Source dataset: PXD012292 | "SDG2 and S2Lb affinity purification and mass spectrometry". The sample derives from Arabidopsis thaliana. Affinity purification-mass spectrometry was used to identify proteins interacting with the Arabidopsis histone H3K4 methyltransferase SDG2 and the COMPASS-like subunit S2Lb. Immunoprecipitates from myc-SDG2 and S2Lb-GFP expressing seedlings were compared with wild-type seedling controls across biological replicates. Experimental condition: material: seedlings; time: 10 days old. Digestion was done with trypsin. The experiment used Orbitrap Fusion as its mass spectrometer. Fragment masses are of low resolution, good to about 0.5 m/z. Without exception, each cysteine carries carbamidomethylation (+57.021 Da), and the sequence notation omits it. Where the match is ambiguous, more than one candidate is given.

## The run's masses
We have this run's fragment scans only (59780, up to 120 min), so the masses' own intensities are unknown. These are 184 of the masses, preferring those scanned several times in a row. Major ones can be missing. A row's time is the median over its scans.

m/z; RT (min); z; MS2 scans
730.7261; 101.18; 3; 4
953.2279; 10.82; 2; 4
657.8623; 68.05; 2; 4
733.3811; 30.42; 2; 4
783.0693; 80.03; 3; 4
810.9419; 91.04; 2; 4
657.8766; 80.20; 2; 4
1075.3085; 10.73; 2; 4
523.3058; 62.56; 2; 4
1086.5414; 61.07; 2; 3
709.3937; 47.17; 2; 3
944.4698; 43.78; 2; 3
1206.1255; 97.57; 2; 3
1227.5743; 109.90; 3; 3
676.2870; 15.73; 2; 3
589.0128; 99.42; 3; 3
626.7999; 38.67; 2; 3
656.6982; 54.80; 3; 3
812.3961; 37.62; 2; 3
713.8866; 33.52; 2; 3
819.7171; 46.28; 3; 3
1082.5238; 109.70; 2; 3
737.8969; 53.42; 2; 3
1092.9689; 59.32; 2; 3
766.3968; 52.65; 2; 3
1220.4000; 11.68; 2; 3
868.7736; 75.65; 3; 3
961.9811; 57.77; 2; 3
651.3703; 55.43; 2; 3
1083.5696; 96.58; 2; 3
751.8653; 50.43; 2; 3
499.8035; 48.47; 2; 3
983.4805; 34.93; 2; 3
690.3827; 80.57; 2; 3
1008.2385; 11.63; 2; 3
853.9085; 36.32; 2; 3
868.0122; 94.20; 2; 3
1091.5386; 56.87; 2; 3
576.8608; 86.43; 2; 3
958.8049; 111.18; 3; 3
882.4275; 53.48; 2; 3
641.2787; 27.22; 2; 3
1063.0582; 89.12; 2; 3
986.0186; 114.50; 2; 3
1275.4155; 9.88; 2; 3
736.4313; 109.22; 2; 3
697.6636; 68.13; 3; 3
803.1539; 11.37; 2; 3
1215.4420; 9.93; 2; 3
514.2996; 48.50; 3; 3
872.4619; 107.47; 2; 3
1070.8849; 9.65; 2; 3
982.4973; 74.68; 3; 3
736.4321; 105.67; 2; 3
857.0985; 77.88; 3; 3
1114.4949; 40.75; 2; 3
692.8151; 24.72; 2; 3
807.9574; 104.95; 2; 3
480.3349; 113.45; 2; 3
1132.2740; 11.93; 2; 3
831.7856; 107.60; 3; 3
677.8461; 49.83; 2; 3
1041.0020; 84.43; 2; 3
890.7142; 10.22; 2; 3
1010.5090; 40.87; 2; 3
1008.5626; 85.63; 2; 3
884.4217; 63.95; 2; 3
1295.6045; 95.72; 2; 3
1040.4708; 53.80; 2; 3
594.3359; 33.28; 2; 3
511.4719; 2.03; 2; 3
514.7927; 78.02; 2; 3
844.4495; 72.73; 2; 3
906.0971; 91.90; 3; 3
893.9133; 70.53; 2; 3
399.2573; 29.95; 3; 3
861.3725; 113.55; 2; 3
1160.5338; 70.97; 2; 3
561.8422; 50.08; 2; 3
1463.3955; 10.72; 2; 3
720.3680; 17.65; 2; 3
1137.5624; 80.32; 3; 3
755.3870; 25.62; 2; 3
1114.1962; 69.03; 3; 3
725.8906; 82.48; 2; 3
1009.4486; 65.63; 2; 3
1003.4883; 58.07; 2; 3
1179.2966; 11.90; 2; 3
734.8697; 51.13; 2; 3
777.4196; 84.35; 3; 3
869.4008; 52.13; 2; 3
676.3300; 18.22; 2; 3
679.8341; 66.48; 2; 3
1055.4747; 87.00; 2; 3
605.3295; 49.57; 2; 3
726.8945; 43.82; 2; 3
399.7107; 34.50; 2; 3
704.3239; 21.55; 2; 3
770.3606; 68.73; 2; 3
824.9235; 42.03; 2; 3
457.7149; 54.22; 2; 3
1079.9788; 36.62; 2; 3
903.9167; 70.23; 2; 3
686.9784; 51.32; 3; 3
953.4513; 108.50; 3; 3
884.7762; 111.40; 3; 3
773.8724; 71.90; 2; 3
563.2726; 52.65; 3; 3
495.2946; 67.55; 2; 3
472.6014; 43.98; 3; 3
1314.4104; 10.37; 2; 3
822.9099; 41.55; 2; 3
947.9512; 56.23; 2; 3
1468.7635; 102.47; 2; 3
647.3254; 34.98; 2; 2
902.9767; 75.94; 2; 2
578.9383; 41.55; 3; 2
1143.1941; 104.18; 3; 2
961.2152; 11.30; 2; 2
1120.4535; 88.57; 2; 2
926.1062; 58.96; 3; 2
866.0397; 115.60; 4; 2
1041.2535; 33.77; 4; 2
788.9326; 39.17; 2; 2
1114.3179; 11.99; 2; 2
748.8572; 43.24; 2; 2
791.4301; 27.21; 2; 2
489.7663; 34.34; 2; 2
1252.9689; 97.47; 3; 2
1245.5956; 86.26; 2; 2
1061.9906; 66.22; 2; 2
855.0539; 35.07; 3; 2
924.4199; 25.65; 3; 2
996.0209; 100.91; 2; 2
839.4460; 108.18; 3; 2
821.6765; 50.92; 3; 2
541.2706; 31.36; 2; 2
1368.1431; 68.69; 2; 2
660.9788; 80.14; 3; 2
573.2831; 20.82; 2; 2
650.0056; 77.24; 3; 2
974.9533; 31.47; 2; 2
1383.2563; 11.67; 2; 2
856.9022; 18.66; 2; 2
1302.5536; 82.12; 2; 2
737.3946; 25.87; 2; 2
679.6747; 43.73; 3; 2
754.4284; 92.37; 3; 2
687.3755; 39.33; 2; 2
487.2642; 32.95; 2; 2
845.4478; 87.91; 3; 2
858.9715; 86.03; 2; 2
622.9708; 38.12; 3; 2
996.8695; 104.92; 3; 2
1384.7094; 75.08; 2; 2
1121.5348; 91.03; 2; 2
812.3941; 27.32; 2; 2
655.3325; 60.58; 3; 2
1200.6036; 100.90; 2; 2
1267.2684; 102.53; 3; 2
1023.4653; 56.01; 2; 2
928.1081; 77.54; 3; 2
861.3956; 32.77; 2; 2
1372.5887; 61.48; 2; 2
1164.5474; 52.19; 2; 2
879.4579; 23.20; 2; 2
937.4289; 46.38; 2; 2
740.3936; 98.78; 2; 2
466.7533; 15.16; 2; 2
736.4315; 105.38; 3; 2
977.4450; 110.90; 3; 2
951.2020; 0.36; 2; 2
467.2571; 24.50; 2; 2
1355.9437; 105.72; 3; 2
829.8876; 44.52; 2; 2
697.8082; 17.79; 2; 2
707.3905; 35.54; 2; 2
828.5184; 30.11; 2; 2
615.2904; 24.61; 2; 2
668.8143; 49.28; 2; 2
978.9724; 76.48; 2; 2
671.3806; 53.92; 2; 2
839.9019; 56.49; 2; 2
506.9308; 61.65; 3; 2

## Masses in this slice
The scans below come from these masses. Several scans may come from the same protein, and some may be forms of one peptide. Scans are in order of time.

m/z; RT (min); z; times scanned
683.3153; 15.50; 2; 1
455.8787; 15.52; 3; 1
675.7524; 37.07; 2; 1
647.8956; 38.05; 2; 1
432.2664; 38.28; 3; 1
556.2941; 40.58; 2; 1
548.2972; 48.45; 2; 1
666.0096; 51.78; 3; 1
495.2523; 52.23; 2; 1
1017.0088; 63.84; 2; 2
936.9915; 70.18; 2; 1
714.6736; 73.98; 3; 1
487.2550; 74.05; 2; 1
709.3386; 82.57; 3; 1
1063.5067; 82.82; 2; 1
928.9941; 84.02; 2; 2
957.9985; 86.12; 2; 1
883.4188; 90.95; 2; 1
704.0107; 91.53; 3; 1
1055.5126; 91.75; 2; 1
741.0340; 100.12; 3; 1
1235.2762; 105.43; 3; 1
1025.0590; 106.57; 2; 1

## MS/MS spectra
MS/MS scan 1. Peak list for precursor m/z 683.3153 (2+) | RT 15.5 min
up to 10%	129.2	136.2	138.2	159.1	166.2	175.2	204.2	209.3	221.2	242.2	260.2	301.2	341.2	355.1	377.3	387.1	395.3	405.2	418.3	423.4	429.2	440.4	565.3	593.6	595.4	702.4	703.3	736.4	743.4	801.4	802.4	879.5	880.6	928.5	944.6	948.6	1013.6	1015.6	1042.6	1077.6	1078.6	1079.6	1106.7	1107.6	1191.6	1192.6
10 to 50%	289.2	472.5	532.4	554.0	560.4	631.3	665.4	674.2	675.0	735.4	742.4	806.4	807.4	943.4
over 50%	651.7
Call: TGTYHAAVM[+15.9949]ENR (99%)
Protein: Probable histone-arginine methyltransferase 1.4 (PRMT14, A3KPF2)
Peak assignments:
* 175.2 = y1
* 289.2 = y2
* 418.3 = y3
* 565.3 = y4
* 735.4 = y6
* 806.4 = y7
* 943.4 = y8
* 472.5 = y8++
* 1106.7 = y9
* 554.0 = y9++
* 159.1 = b2
* 260.2 = b3
* 560.4 = b5
* 631.3 = b6
* 702.4 = b7
* 801.4 = b8
* 948.6 = b9
* 1077.6 = b10
* 1191.6 = b11
* 242.2 = b3-H2O
* 405.2 = b4-H2O
* 395.3 = a4
* 532.4 = a5
* 674.2 = precursor-H2O++
* 136.2 = immonium Y
* 703.3 = b7 M+1
* 736.4 = y6 M+1
* 802.4 = b8 M+1
* 807.4 = y7 M+1
* 944.6 = y8 M+1
* 1107.6 = y9 M+1

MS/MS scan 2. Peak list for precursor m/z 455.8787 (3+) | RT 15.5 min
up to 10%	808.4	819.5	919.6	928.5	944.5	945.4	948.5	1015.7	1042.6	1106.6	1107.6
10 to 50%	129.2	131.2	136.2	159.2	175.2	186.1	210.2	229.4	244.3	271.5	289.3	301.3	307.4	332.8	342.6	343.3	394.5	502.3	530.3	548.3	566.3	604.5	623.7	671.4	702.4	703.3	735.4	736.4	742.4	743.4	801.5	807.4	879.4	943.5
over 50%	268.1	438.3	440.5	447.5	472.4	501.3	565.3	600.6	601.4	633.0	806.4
The same neutral mass as scan 1, at another charge and at about the same time. The peaks in common include that scan's y1, y2, y4, y6, y7, y8, y8++ and y9.
Call: TGTYHAAVM[+15.9949]ENR (99%)
Protein: Probable histone-arginine methyltransferase 1.4 (PRMT14, A3KPF2)
Peak assignments:
* 175.2 = y1
* 289.3 = y2
* 565.3 = y4
* 332.8 = y5++
* 735.4 = y6
* 806.4 = y7
* 943.5 = y8
* 472.4 = y8++
* 1106.6 = y9
* 604.5 = y10++
* 633.0 = y11++
* 159.2 = b2
* 702.4 = b7
* 801.5 = b8
* 948.5 = b9
* 548.3 = y4-NH3
* 307.4 = b6-H2O++
* 530.3 = b10-H2O++
* 131.2 = a2
* 136.2 = immonium Y
* 566.3 = y4 M+1
* 703.3 = b7 M+1
* 736.4 = y6 M+1
* 807.4 = y7 M+1
* 944.5 = y8 M+1
* 1107.6 = y9 M+1

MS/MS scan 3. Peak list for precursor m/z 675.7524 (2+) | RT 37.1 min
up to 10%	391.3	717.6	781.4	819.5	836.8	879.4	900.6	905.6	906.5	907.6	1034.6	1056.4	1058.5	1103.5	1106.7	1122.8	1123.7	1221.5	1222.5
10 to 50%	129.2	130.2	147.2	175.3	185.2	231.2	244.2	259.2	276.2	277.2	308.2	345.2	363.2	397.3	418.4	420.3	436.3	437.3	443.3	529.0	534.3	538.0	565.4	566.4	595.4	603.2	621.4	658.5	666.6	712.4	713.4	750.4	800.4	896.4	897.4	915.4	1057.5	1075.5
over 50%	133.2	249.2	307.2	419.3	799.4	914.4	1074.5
Call: EFCDSFEECK (99%)
Protein: Probable histone-arginine methyltransferase 1.4 (PRMT14, A3KPF2)
Peak assignments:
* 147.2 = y1
* 307.2 = y2
* 436.3 = y3
* 565.4 = y4
* 712.4 = y5
* 799.4 = y6
* 914.4 = y7
* 1074.5 = y8
* 538.0 = y8++
* 1221.5 = y9
* 277.2 = b2
* 129.2 = y1-H2O
* 418.4 = y3-H2O
* 781.4 = y6-H2O
* 391.3 = y6-H2O++
* 896.4 = y7-H2O
* 1056.4 = y8-H2O
* 1057.5 = y8-NH3
* 259.2 = b2-H2O
* 419.3 = b3-H2O
* 534.3 = b4-H2O
* 249.2 = a2
* 420.3 = b3-H2O M+1
* 566.4 = y4 M+1
* 713.4 = y5 M+1
* 800.4 = y6 M+1
* 1058.5 = y8-NH3 M+1
* 1075.5 = y8 M+1
* 1222.5 = y9 M+1

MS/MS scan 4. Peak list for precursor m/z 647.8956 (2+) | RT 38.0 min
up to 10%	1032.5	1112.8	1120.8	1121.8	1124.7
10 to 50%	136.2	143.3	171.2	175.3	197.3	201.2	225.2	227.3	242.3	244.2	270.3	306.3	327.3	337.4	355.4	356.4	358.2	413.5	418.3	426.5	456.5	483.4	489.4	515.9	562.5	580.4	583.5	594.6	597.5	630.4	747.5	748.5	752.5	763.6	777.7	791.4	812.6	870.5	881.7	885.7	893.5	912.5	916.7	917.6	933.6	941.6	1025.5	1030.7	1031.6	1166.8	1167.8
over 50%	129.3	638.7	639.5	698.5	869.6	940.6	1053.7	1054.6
Call: KLIAGNPLLAER (99%)
Protein: Probable histone-arginine methyltransferase 1.4 (PRMT14, A3KPF2)
Peak assignments:
* 175.3 = y1
* 698.5 = y6
* 812.6 = y7
* 869.6 = y8
* 940.6 = y9
* 1053.7 = y10
* 1166.8 = y11
* 242.3 = b2
* 355.4 = b3
* 426.5 = b4
* 483.4 = b5
* 597.5 = b6
* 1120.8 = b11
* 358.2 = y3-NH3
* 225.2 = b2-NH3
* 337.4 = b3-H2O
* 580.4 = b6-NH3
* 327.3 = a3
* 638.7 = precursor-H2O++
* 870.5 = y8 M+1
* 941.6 = y9 M+1
* 1054.6 = y10 M+1
* 1167.8 = y11 M+1

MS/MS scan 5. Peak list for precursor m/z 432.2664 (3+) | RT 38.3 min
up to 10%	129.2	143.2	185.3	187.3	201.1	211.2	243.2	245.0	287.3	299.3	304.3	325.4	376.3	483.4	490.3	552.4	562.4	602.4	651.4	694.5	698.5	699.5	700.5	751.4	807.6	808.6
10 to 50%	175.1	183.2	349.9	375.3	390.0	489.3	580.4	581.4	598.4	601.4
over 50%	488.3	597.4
The same neutral mass as scan 4, in a different charge state and at about the same time. Recurring here: scan 4's b5, b6, y1 and y6.
Call: KLIAGNPLLAER (99%)
Protein: Probable histone-arginine methyltransferase 1.4 (PRMT14, A3KPF2)
Peak assignments:
* 175.1 = y1
* 304.3 = y2
* 375.3 = y3
* 488.3 = y4
* 601.4 = y5
* 698.5 = y6
* 349.9 = y6++
* 483.4 = b5
* 597.4 = b6
* 299.3 = b6++
* 694.5 = b7
* 807.6 = b8
* 287.3 = y2-NH3
* 376.3 = y3 M+1
* 489.3 = y4 M+1
* 598.4 = b6 M+1
* 602.4 = y5 M+1
* 699.5 = y6 M+1

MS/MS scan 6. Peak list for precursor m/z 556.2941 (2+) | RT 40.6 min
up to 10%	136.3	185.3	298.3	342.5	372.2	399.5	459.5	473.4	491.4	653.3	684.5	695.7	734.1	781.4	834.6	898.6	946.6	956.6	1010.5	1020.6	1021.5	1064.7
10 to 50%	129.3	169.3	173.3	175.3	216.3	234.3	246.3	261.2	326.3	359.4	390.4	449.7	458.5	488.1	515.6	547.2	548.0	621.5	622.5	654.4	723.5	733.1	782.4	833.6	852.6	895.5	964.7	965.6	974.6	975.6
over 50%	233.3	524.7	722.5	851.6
Call: M[+15.9949]LETYVIAR (99%)
Protein: Probable histone-arginine methyltransferase 1.4 (PRMT14, A3KPF2)
Peak assignments:
* 175.3 = y1
* 246.3 = y2
* 359.4 = y3
* 458.5 = y4
* 621.5 = y5
* 722.5 = y6
* 851.6 = y7
* 964.7 = y8
* 261.2 = b2
* 390.4 = b3
* 491.4 = b4
* 654.4 = b5
* 342.5 = y3-NH3
* 833.6 = y7-H2O
* 946.6 = y8-H2O
* 372.2 = b3-H2O
* 233.3 = a2
* 136.3 = immonium Y
* 459.5 = y4 M+1
* 622.5 = y5 M+1
* 723.5 = y6 M+1
* 852.6 = y7 M+1
* 965.6 = y8 M+1

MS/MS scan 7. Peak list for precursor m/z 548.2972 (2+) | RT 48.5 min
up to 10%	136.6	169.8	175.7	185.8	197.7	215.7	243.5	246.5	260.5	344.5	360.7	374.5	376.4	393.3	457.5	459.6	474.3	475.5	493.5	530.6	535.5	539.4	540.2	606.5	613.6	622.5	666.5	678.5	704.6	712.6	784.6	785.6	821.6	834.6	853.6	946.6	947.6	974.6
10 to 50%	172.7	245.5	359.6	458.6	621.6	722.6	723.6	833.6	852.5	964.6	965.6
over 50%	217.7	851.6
Compared with scan 6, the neutral mass is about 15.99 Da lighter. Shared peaks include scan 6's y3, y4, y5, y6, y7 and y8. Moved by the same mass: that scan's b2 to 245.5, b3 to 374.5.
Call: MLETYVIAR (99%)
Protein: Probable histone-arginine methyltransferase 1.4 (PRMT14, A3KPF2)
Peak assignments:
* 359.6 = y3
* 458.6 = y4
* 621.6 = y5
* 722.6 = y6
* 851.6 = y7
* 964.6 = y8
* 245.5 = b2
* 374.5 = b3
* 833.6 = y7-H2O
* 457.5 = b4-H2O
* 360.7 = y3 M+1
* 459.6 = y4 M+1
* 622.5 = y5 M+1
* 723.6 = y6 M+1
* 852.5 = y7 M+1
* 965.6 = y8 M+1

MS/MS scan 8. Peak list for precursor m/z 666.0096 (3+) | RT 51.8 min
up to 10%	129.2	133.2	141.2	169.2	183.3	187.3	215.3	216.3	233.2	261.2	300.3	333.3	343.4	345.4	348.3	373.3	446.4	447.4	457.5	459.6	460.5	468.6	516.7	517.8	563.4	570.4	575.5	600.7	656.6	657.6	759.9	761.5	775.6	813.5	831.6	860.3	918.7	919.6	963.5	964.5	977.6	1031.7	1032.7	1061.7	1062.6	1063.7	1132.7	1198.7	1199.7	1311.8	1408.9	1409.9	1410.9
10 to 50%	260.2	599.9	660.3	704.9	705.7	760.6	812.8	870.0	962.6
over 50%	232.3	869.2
Call: CVLSQPIHVMAGQEITGR (99%)
Protein: Probable histone-arginine methyltransferase 1.4 (PRMT14, A3KPF2)
Peak assignments:
* 232.3 = y2
* 333.3 = y3
* 446.4 = y4
* 575.5 = y5
* 760.6 = y7
* 831.6 = y8
* 962.6 = y9
* 1061.7 = y10
* 1198.7 = y11
* 599.9 = y11++
* 1311.8 = y12
* 656.6 = y12++
* 1408.9 = y13
* 704.9 = y13++
* 812.8 = y15++
* 869.2 = y16++
* 918.7 = y17++
* 260.2 = b2
* 373.3 = b3
* 215.3 = y2-NH3
* 570.4 = b5-H2O
* 133.2 = a1
* 345.4 = a3
* 660.3 = precursor-H2O+++
* 761.5 = y7 M+1
* 963.5 = y9 M+1
* 1062.6 = y10 M+1
* 1199.7 = y11 M+1
* 1409.9 = y13 M+1

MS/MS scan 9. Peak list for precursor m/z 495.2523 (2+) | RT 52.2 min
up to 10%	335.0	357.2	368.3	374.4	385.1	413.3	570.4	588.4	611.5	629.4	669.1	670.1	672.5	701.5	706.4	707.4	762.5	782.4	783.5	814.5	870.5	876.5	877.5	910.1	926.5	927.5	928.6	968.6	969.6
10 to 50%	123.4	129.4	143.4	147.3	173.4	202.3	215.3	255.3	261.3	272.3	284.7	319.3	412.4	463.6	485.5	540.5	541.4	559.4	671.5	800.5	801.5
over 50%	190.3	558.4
Call: [+42.0106]-M[+15.9949]EIPSLNK (99%)
Protein: Probable histone-arginine methyltransferase 1.4 (PRMT14, A3KPF2)
Peak assignments:
* 147.3 = y1
* 261.3 = y2
* 374.4 = y3
* 558.4 = y5
* 671.5 = y6
* 800.5 = y7
* 190.3 = b1
* 319.3 = b2
* 129.4 = y1-H2O
* 357.2 = y3-NH3
* 540.5 = y5-H2O
* 782.4 = y7-H2O
* 588.4 = a5
* 701.5 = a6
* 559.4 = y5 M+1
* 672.5 = y6 M+1
* 801.5 = y7 M+1

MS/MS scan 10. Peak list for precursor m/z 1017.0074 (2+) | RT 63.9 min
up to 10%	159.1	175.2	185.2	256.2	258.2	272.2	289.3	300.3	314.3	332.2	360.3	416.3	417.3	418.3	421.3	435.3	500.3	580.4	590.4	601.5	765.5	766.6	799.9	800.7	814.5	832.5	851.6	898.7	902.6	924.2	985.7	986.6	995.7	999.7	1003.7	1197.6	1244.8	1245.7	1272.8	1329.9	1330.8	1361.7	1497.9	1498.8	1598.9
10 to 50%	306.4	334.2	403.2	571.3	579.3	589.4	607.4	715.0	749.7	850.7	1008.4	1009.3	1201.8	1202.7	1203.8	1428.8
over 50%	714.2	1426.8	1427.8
Call: WFTTAPGAPTTHWYQIR (99%)
Protein: Probable histone-arginine methyltransferase 1.4 (PRMT14, A3KPF2)
Peak assignments:
* 175.2 = y1
* 416.3 = y3
* 765.5 = y5
* 902.6 = y6
* 1003.7 = y7
* 1201.8 = y9
* 601.5 = y9++
* 1272.8 = y10
* 1426.8 = y12
* 714.2 = y12++
* 1497.9 = y13
* 749.7 = y13++
* 1598.9 = y14
* 850.7 = y15++
* 924.2 = y16++
* 334.2 = b2
* 435.3 = b3
* 607.4 = b5
* 832.5 = b8
* 985.7 = y7-H2O
* 986.6 = y7-NH3
* 417.3 = b3-H2O
* 589.4 = b5-H2O
* 814.5 = b8-H2O
* 306.4 = a2
* 579.3 = y4 or a5
* 1202.7 = y9 M+1
* 1427.8 = y12 M+1
* 1498.8 = y13 M+1

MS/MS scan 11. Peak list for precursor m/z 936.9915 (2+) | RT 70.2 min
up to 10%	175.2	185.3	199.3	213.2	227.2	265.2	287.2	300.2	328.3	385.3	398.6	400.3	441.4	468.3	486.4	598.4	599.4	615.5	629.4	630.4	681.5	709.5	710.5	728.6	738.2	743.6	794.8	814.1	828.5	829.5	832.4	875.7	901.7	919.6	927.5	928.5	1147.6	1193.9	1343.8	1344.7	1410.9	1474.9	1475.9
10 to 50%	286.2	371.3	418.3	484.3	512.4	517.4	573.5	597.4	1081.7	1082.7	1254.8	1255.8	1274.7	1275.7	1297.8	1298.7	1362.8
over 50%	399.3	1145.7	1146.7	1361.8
Call: ADVLISEPM[+15.9949]GTLLVNER (99%)
Protein: Probable histone-arginine methyltransferase 1.4 (PRMT14, A3KPF2)
Peak assignments:
* 175.2 = y1
* 418.3 = y3
* 517.4 = y4
* 630.4 = y5
* 743.6 = y6
* 1145.7 = y10
* 573.5 = y10++
* 1274.7 = y11
* 1361.8 = y12
* 681.5 = y12++
* 1474.9 = y13
* 738.2 = y13++
* 286.2 = b3
* 399.3 = b4
* 512.4 = b5
* 599.4 = b6
* 1343.8 = y12-H2O
* 710.5 = b7-H2O
* 371.3 = a4
* 484.3 = a5
* 1146.7 = y10 M+1
* 1275.7 = y11 M+1
* 1362.8 = y12 M+1
* 1475.9 = y13 M+1

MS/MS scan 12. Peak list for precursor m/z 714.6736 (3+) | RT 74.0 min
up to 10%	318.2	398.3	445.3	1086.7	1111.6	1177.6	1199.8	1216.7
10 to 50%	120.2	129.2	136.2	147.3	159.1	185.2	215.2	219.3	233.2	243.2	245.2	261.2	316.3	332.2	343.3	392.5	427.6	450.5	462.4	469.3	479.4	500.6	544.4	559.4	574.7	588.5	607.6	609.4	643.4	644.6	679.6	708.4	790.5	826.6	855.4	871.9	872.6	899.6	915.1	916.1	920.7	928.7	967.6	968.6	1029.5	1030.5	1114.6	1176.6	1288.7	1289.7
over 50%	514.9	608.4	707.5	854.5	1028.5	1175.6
Call: IHM[+15.9949]APFADEFLFVEM[+15.9949]ANK (99%)
Protein: Probable histone-arginine methyltransferase 1.4 (PRMT14, A3KPF2)
Peak assignments:
* 147.3 = y1
* 261.2 = y2
* 332.2 = y3
* 479.4 = y4
* 608.4 = y5
* 707.5 = y6
* 854.5 = y7
* 967.6 = y8
* 1114.6 = y9
* 398.3 = b3
* 469.3 = b4
* 899.6 = b8
* 450.5 = b8++
* 1028.5 = b9
* 514.9 = b9++
* 1175.6 = b10
* 588.5 = b10++
* 1288.7 = b11
* 129.2 = y1-H2O
* 243.2 = y2-H2O
* 462.4 = y4-NH3
* 233.2 = b2-H2O
* 120.2 = immonium F
* 609.4 = y5 M+1
* 708.4 = y6 M+1
* 855.4 = y7 M+1
* 968.6 = y8 M+1
* 1029.5 = b9 M+1
* 1176.6 = b10 M+1
* 1289.7 = b11 M+1

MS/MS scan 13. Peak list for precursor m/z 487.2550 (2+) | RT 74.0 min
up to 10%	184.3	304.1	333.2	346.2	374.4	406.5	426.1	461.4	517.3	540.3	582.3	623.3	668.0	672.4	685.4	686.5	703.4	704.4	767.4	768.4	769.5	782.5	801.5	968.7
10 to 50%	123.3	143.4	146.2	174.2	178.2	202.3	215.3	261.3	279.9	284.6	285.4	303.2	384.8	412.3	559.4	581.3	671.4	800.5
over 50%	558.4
Relative to scan 9, this peptide measures about 15.99 Da lighter. Shared peaks include scan 9's y2, y3, y5, y6 and y7. Moved by the same mass: that scan's b1 to 174.2, b2 to 303.2.
Call: [+42.0106]-MEIPSLNK (99%)
Protein: Probable histone-arginine methyltransferase 1.4 (PRMT14, A3KPF2)
Peak assignments:
* 261.3 = y2
* 374.4 = y3
* 461.4 = y4
* 558.4 = y5
* 279.9 = y5++
* 671.4 = y6
* 800.5 = y7
* 174.2 = b1
* 303.2 = b2
* 540.3 = y5-H2O
* 782.5 = y7-H2O
* 146.2 = a1
* 685.4 = a6
* 559.4 = y5 M+1
* 672.4 = y6 M+1
* 801.5 = y7 M+1

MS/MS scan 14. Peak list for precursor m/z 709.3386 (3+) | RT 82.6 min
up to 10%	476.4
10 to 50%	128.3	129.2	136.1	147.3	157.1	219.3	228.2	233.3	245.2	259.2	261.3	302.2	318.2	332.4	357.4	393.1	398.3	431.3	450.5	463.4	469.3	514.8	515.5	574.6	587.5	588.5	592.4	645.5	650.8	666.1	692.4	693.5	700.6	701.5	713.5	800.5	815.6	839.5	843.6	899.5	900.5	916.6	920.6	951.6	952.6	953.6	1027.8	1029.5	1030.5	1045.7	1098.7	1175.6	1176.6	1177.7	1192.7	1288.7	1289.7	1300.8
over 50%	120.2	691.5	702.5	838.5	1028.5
Relative to scan 12, this peptide measures about 16.01 Da lighter. The peaks in common include that scan's b9, b9++, b10, b10++, b11, y1, y2 and y3. Shifted by that mass: that scan's y4 to 463.4, y5 to 592.4, y6 to 691.5, y7 to 838.5, y8 to 951.6.
Call: IHM[+15.9949]APFADEFLFVEMANK (99%)
Protein: Probable histone-arginine methyltransferase 1.4 (PRMT14, A3KPF2)
Peak assignments:
* 147.3 = y1
* 261.3 = y2
* 332.4 = y3
* 463.4 = y4
* 592.4 = y5
* 691.5 = y6
* 838.5 = y7
* 951.6 = y8
* 476.4 = y8++
* 1098.7 = y9
* 398.3 = b3
* 469.3 = b4
* 713.5 = b6
* 357.4 = b6++
* 393.1 = b7++
* 899.5 = b8
* 450.5 = b8++
* 1028.5 = b9
* 514.8 = b9++
* 1175.6 = b10
* 588.5 = b10++
* 1288.7 = b11
* 129.2 = y1-H2O
* 233.3 = b2-H2O
* 120.2 = immonium F
* 692.4 = y6 M+1
* 839.5 = y7 M+1
* 900.5 = b8 M+1
* 952.6 = y8 M+1
* 1029.5 = b9 M+1
* 1176.6 = b10 M+1
* 1289.7 = b11 M+1

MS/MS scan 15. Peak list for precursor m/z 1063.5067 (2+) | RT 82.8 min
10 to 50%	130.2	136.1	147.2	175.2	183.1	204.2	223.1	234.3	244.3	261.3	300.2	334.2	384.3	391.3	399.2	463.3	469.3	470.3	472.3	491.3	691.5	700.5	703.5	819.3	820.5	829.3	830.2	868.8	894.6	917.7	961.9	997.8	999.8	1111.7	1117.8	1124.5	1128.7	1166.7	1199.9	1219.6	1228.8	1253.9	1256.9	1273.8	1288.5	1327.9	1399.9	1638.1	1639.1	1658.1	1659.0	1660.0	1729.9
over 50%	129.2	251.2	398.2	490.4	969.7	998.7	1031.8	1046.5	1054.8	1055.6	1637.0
The same neutral mass as scan 14, at another charge and at about the same time. Recurring here: scan 14's b3, b4, b11, y1, y2, y4 and y6.
Call: IHM[+15.9949]APFADEFLFVEMANK (90%)
Protein: Probable histone-arginine methyltransferase 1.4 (PRMT14, A3KPF2)
Peak assignments:
* 147.2 = y1
* 261.3 = y2
* 463.3 = y4
* 691.5 = y6
* 1658.1 = y14
* 829.3 = y14++
* 251.2 = b2
* 398.2 = b3
* 469.3 = b4
* 1288.5 = b11
* 129.2 = y1-H2O
* 244.3 = y2-NH3
* 223.1 = a2
* 1054.8 = precursor-H2O++
* 399.2 = b3 M+1

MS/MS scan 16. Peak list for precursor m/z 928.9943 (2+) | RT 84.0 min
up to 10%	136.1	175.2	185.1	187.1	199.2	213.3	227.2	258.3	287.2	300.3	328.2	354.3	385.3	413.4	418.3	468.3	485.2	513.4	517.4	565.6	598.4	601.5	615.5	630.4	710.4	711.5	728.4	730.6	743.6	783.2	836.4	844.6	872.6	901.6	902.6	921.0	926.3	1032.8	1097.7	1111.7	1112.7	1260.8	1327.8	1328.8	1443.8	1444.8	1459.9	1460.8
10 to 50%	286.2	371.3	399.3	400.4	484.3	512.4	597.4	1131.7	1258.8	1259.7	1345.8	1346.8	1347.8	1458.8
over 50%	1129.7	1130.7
Compared with scan 11, this peptide measures about 15.99 Da lighter. Shared peaks include scan 11's b3, b4, b5, y1, y3, y4, y5 and y6. Moved by the same mass, divided by the ion's charge: that scan's y10 to 1129.7, y10++ to 565.6, y11 to 1258.8, y12 to 1345.8, y13 to 1458.8.
Call: ADVLISEPMGTLLVNER (99%)
Protein: Probable histone-arginine methyltransferase 1.4 (PRMT14, A3KPF2)
Peak assignments:
* 175.2 = y1
* 418.3 = y3
* 517.4 = y4
* 630.4 = y5
* 743.6 = y6
* 844.6 = y7
* 901.6 = y8
* 1032.8 = y9
* 1129.7 = y10
* 565.6 = y10++
* 1258.8 = y11
* 1345.8 = y12
* 1458.8 = y13
* 187.1 = b2
* 286.2 = b3
* 399.3 = b4
* 512.4 = b5
* 728.4 = b7
* 1111.7 = y10-H2O
* 1112.7 = y10-NH3
* 1327.8 = y12-H2O
* 710.4 = b7-H2O
* 258.3 = a3
* 371.3 = a4
* 484.3 = a5
* 400.4 = b4 M+1
* 513.4 = b5 M+1
* 902.6 = y8 M+1
* 1130.7 = y10 M+1
* 1259.7 = y11 M+1
* 1346.8 = y12 M+1
* 1459.9 = y13 M+1

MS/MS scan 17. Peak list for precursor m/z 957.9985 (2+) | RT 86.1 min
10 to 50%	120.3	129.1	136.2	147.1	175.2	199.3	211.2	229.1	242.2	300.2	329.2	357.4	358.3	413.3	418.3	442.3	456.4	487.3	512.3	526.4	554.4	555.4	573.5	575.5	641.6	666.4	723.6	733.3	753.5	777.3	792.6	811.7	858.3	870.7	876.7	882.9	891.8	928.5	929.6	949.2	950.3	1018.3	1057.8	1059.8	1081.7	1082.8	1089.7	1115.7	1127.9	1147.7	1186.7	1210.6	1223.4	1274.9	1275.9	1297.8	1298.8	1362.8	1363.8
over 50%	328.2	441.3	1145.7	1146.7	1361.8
Compared with scan 11, the neutral mass is about 42.01 Da heavier. Recurring here: that scan's y1, y3, y10, y10++ and y12. Shifted by that mass: that scan's b3 to 328.2, b4 to 441.3, b5 to 554.4, b6 to 641.6.
Call: [+42.0106]-ADVLISEPM[+15.9949]GTLLVNER (80%); else [+42.0106]-ADVLISEP[+15.9949]MGTLLVNER (5%)
The site of the modification is ambiguous.
Protein: Probable histone-arginine methyltransferase 1.4 (PRMT14, A3KPF2)
Peak assignments (first sequence):
* 175.2 = y1
* 418.3 = y3
* 1145.7 = y10
* 573.5 = y10++
* 1361.8 = y12
* 229.1 = b2
* 328.2 = b3
* 441.3 = b4
* 554.4 = b5
* 641.6 = b6
* 211.2 = b2-H2O
* 300.2 = a3
* 413.3 = a4
* 526.4 = a5
* 949.2 = precursor-H2O++
* 442.3 = b4 M+1
* 1146.7 = y10 M+1
* 1362.8 = y12 M+1

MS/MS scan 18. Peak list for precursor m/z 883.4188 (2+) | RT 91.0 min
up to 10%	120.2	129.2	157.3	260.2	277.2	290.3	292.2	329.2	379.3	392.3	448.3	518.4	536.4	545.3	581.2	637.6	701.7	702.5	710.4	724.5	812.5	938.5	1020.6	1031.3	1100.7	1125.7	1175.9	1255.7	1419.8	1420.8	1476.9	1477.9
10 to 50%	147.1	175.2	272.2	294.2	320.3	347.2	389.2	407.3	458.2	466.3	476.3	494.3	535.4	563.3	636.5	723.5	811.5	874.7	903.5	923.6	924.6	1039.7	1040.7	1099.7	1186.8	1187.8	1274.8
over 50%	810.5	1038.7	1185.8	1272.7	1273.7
Call: SSDGFSFDLSSTQLFK (99%)
Protein: Probable histone-arginine methyltransferase 1.4 (PRMT14, A3KPF2)
Peak assignments:
* 294.2 = y2
* 407.3 = y3
* 535.4 = y4
* 636.5 = y5
* 723.5 = y6
* 810.5 = y7
* 923.6 = y8
* 1038.7 = y9
* 1185.8 = y10
* 1272.7 = y11
* 1419.8 = y12
* 1476.9 = y13
* 175.2 = b2
* 290.3 = b3
* 347.2 = b4
* 494.3 = b5
* 581.2 = b6
* 129.2 = y1-H2O
* 277.2 = y2-NH3
* 389.2 = y3-H2O
* 518.4 = y4-NH3
* 1020.6 = y9-H2O
* 1255.7 = y11-NH3
* 157.3 = b2-H2O
* 272.2 = b3-H2O
* 329.2 = b4-H2O
* 476.3 = b5-H2O
* 563.3 = b6-H2O
* 710.4 = b7-H2O
* 938.5 = b9-H2O
* 466.3 = a5
* 147.1 = a2 or y1
* 874.7 = precursor-H2O++
* 120.2 = immonium F
* 637.6 = y5 M+1
* 724.5 = y6 M+1
* 811.5 = y7 M+1
* 924.6 = y8 M+1
* 1039.7 = y9 M+1
* 1186.8 = y10 M+1
* 1273.7 = y11 M+1
* 1420.8 = y12 M+1

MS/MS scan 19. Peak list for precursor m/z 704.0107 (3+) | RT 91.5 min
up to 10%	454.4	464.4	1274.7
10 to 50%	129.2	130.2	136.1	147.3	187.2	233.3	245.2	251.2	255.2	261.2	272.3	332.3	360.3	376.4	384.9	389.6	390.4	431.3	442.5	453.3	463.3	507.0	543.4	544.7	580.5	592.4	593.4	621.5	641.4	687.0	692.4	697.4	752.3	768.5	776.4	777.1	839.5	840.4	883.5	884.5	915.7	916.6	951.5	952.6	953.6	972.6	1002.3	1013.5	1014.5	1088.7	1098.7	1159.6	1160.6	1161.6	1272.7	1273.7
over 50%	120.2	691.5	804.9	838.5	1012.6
Relative to scan 14, the neutral mass is about 15.98 Da lighter. Shared peaks include scan 14's y2, y3, y4, y5, y6, y7, y8 and y9. Shifted by that mass, divided by the ion's charge: that scan's b4 to 453.3, b6 to 697.4, b7++ to 384.9, b8 to 883.5, b8++ to 442.5.
Call: IHMAPFADEFLFVEMANK (99%)
Protein: Probable histone-arginine methyltransferase 1.4 (PRMT14, A3KPF2)
Peak assignments:
* 147.3 = y1
* 261.2 = y2
* 332.3 = y3
* 463.3 = y4
* 592.4 = y5
* 691.5 = y6
* 838.5 = y7
* 951.5 = y8
* 1098.7 = y9
* 251.2 = b2
* 453.3 = b4
* 697.4 = b6
* 768.5 = b7
* 384.9 = b7++
* 883.5 = b8
* 442.5 = b8++
* 1012.6 = b9
* 507.0 = b9++
* 1159.6 = b10
* 580.5 = b10++
* 1272.7 = b11
* 129.2 = y1-H2O
* 233.3 = b2-H2O
* 120.2 = immonium F
* 454.4 = b4 M+1
* 464.4 = y4 M+1
* 593.4 = y5 M+1
* 692.4 = y6 M+1
* 839.5 = y7 M+1
* 884.5 = b8 M+1
* 952.6 = y8 M+1
* 1013.5 = b9 M+1
* 1160.6 = b10 M+1
* 1273.7 = b11 M+1

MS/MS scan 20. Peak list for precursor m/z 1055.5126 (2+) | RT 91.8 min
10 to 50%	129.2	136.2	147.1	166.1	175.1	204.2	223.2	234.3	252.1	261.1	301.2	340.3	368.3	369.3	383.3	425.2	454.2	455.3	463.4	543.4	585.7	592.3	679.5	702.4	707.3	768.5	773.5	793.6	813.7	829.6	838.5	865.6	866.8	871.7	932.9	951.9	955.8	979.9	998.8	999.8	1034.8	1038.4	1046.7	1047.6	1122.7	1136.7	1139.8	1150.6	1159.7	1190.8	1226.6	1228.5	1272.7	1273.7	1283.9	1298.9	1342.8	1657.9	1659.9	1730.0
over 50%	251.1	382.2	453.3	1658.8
Same neutral mass as scan 19, in a different charge state and at about the same time. Shared peaks include that scan's b4, b7, b11, y1, y2, y4, y5 and y7.
Call: IHMAPFADEFLFVEMANK (99%)
Protein: Probable histone-arginine methyltransferase 1.4 (PRMT14, A3KPF2)
Peak assignments:
* 147.1 = y1
* 261.1 = y2
* 463.4 = y4
* 592.3 = y5
* 838.5 = y7
* 707.3 = y12++
* 1657.9 = y14
* 829.6 = y14++
* 998.8 = y17++
* 251.1 = b2
* 382.2 = b3
* 453.3 = b4
* 768.5 = b7
* 1272.7 = b11
* 679.5 = b6-H2O
* 223.2 = a2
* 425.2 = a4
* 1046.7 = precursor-H2O++
* 383.3 = b3 M+1
* 454.2 = b4 M+1
* 1273.7 = b11 M+1

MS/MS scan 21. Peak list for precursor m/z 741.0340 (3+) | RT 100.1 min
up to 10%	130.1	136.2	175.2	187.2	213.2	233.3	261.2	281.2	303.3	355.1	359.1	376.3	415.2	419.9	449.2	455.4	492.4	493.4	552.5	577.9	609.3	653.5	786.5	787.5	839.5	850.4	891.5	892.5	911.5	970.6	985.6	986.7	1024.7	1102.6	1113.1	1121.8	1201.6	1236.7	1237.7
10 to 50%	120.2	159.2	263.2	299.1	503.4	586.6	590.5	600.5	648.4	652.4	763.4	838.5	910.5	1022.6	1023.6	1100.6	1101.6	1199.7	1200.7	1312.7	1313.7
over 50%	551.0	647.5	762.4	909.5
Call: IHGLACWFDVLFDGSTVQR (99%)
Protein: Probable histone-arginine methyltransferase 1.4 (PRMT14, A3KPF2)
Peak assignments:
* 175.2 = y1
* 303.3 = y2
* 503.4 = y4
* 590.5 = y5
* 647.5 = y6
* 762.4 = y7
* 909.5 = y8
* 455.4 = y8++
* 1022.6 = y9
* 1121.8 = y10
* 1236.7 = y11
* 492.4 = b5
* 652.4 = b6
* 838.5 = b7
* 419.9 = b7++
* 985.6 = b8
* 493.4 = b8++
* 1100.6 = b9
* 551.0 = b9++
* 1199.7 = b10
* 600.5 = b10++
* 1312.7 = b11
* 891.5 = y8-H2O
* 552.5 = y10-H2O++
* 233.3 = b2-H2O
* 120.2 = immonium F
* 159.2 = immonium W
* 648.4 = y6 M+1
* 653.5 = b6 M+1
* 763.4 = y7 M+1
* 839.5 = b7 M+1
* 1023.6 = y9 M+1
* 1101.6 = b9 M+1
* 1200.7 = b10 M+1
* 1237.7 = y11 M+1
* 1313.7 = b11 M+1

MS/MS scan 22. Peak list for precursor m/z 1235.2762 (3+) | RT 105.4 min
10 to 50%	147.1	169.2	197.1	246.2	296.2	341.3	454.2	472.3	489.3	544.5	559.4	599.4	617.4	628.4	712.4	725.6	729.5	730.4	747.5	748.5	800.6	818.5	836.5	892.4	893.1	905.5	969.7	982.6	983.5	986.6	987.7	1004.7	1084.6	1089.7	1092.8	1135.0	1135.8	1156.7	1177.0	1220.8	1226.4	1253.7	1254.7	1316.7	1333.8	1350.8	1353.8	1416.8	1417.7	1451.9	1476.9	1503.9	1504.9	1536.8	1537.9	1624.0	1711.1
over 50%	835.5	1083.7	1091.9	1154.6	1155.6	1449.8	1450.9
Call: QQEFTLASVTDLTSPSSSLSSSPVVATFSCVNEVK picked at isotope +1 (99%)
Protein: Probable histone-arginine methyltransferase 1.4 (PRMT14, A3KPF2)
Peak assignments:
* 147.1 = y1
* 246.2 = y2
* 489.3 = y4
* 748.5 = y6
* 835.5 = y7
* 982.6 = y8
* 1083.7 = y9
* 1154.6 = y10
* 1253.7 = y11
* 1449.8 = y13
* 725.6 = y13++
* 1536.8 = y14
* 1624.0 = y15
* 1711.1 = y16
* 1091.9 = y21++
* 1135.0 = y22++
* 747.5 = b6
* 818.5 = b7
* 905.5 = b8
* 1004.7 = b9
* 1220.8 = b11
* 1333.8 = b12
* 472.3 = y4-NH3
* 617.4 = b5-NH3
* 729.5 = b6-H2O
* 800.6 = b7-H2O
* 986.6 = b9-H2O
* 1316.7 = b12-NH3
* 1416.8 = b13-H2O
* 1503.9 = b14-H2O
* 836.5 = y7 M+1
* 983.5 = y8 M+1
* 987.7 = b9-H2O M+1
* 1084.6 = y9 M+1
* 1155.6 = y10 M+1
* 1254.7 = y11 M+1
* 1450.9 = y13 M+1
* 1504.9 = b14-H2O M+1
* 1537.9 = y14 M+1

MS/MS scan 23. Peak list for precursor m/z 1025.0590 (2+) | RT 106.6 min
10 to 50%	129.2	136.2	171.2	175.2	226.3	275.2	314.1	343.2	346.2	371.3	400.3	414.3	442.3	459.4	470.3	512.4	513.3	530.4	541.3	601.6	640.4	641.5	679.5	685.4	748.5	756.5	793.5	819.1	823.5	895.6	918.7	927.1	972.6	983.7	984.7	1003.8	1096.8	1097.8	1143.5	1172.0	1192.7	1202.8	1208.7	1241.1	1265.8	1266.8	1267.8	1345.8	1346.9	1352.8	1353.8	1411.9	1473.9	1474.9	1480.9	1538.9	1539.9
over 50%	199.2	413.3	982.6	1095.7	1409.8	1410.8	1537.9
Call: VVVDVGAGSGILSM[+15.9949]FAALAGAK (99%)
Protein: Probable histone-arginine methyltransferase 1.4 (PRMT14, A3KPF2)
Peak assignments:
* 275.2 = y3
* 346.2 = y4
* 459.4 = y5
* 530.4 = y6
* 601.6 = y7
* 748.5 = y8
* 895.6 = y9
* 982.6 = y10
* 1095.7 = y11
* 1208.7 = y12
* 1265.8 = y13
* 1352.8 = y14
* 1409.8 = y15
* 1480.9 = y16
* 1537.9 = y17
* 819.1 = y18++
* 199.2 = b2
* 413.3 = b4
* 640.4 = b7
* 129.2 = y1-H2O
* 442.3 = y5-NH3
* 679.5 = b8-H2O
* 823.5 = b10-H2O
* 171.2 = a2
* 541.3 = a6
* 756.5 = a9
* 512.4 = b5 or y6-H2O
* 414.3 = b4 M+1
* 983.7 = y10 M+1
* 1096.8 = y11 M+1
* 1266.8 = y13 M+1
* 1353.8 = y14 M+1
* 1410.8 = y15 M+1
* 1538.9 = y17 M+1

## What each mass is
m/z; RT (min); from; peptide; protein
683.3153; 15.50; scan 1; TGTYHAAVM[+15.9949]ENR; PRMT14
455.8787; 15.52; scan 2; TGTYHAAVM[+15.9949]ENR; PRMT14
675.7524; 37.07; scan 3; EFCDSFEECK; PRMT14
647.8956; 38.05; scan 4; KLIAGNPLLAER; PRMT14
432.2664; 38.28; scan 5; KLIAGNPLLAER; PRMT14
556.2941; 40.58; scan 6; M[+15.9949]LETYVIAR; PRMT14
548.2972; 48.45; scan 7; MLETYVIAR; PRMT14
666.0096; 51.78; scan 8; CVLSQPIHVMAGQEITGR; PRMT14
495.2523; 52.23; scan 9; [+42.0106]-M[+15.9949]EIPSLNK; PRMT14
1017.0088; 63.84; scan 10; WFTTAPGAPTTHWYQIR; PRMT14
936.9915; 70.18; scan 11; ADVLISEPM[+15.9949]GTLLVNER; PRMT14
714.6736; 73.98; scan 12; IHM[+15.9949]APFADEFLFVEM[+15.9949]ANK; PRMT14
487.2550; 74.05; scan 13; [+42.0106]-MEIPSLNK; PRMT14
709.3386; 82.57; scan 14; IHM[+15.9949]APFADEFLFVEMANK; PRMT14
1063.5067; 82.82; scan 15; IHM[+15.9949]APFADEFLFVEMANK; PRMT14
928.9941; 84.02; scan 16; ADVLISEPMGTLLVNER; PRMT14
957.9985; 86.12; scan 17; [+42.0106]-ADVLISEPM[+15.9949]GTLLVNER (site uncertain); PRMT14
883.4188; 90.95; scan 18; SSDGFSFDLSSTQLFK; PRMT14
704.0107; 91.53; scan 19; IHMAPFADEFLFVEMANK; PRMT14
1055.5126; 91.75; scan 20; IHMAPFADEFLFVEMANK; PRMT14
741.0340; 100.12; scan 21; IHGLACWFDVLFDGSTVQR; PRMT14
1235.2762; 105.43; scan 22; QQEFTLASVTDLTSPSSSLSSSPVVATFSCVNEVK picked at isotope +1; PRMT14
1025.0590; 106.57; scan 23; VVVDVGAGSGILSM[+15.9949]FAALAGAK; PRMT14

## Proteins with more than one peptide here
- Scans 1, 2, 3, 4, 5, 6, 7, 8, 9, 10, 11, 12, 13, 14, 15, 16, 17, 18, 19, 20, 21, 22 and 23: 13 peptides of Probable histone-arginine methyltransferase 1.4 (PRMT14, A3KPF2). These scans cover residues 1-43, 52-67, 106-115, 171-182, 189-210, 226-237, 254-279, 296-313 and 388-441 of its 528 residues.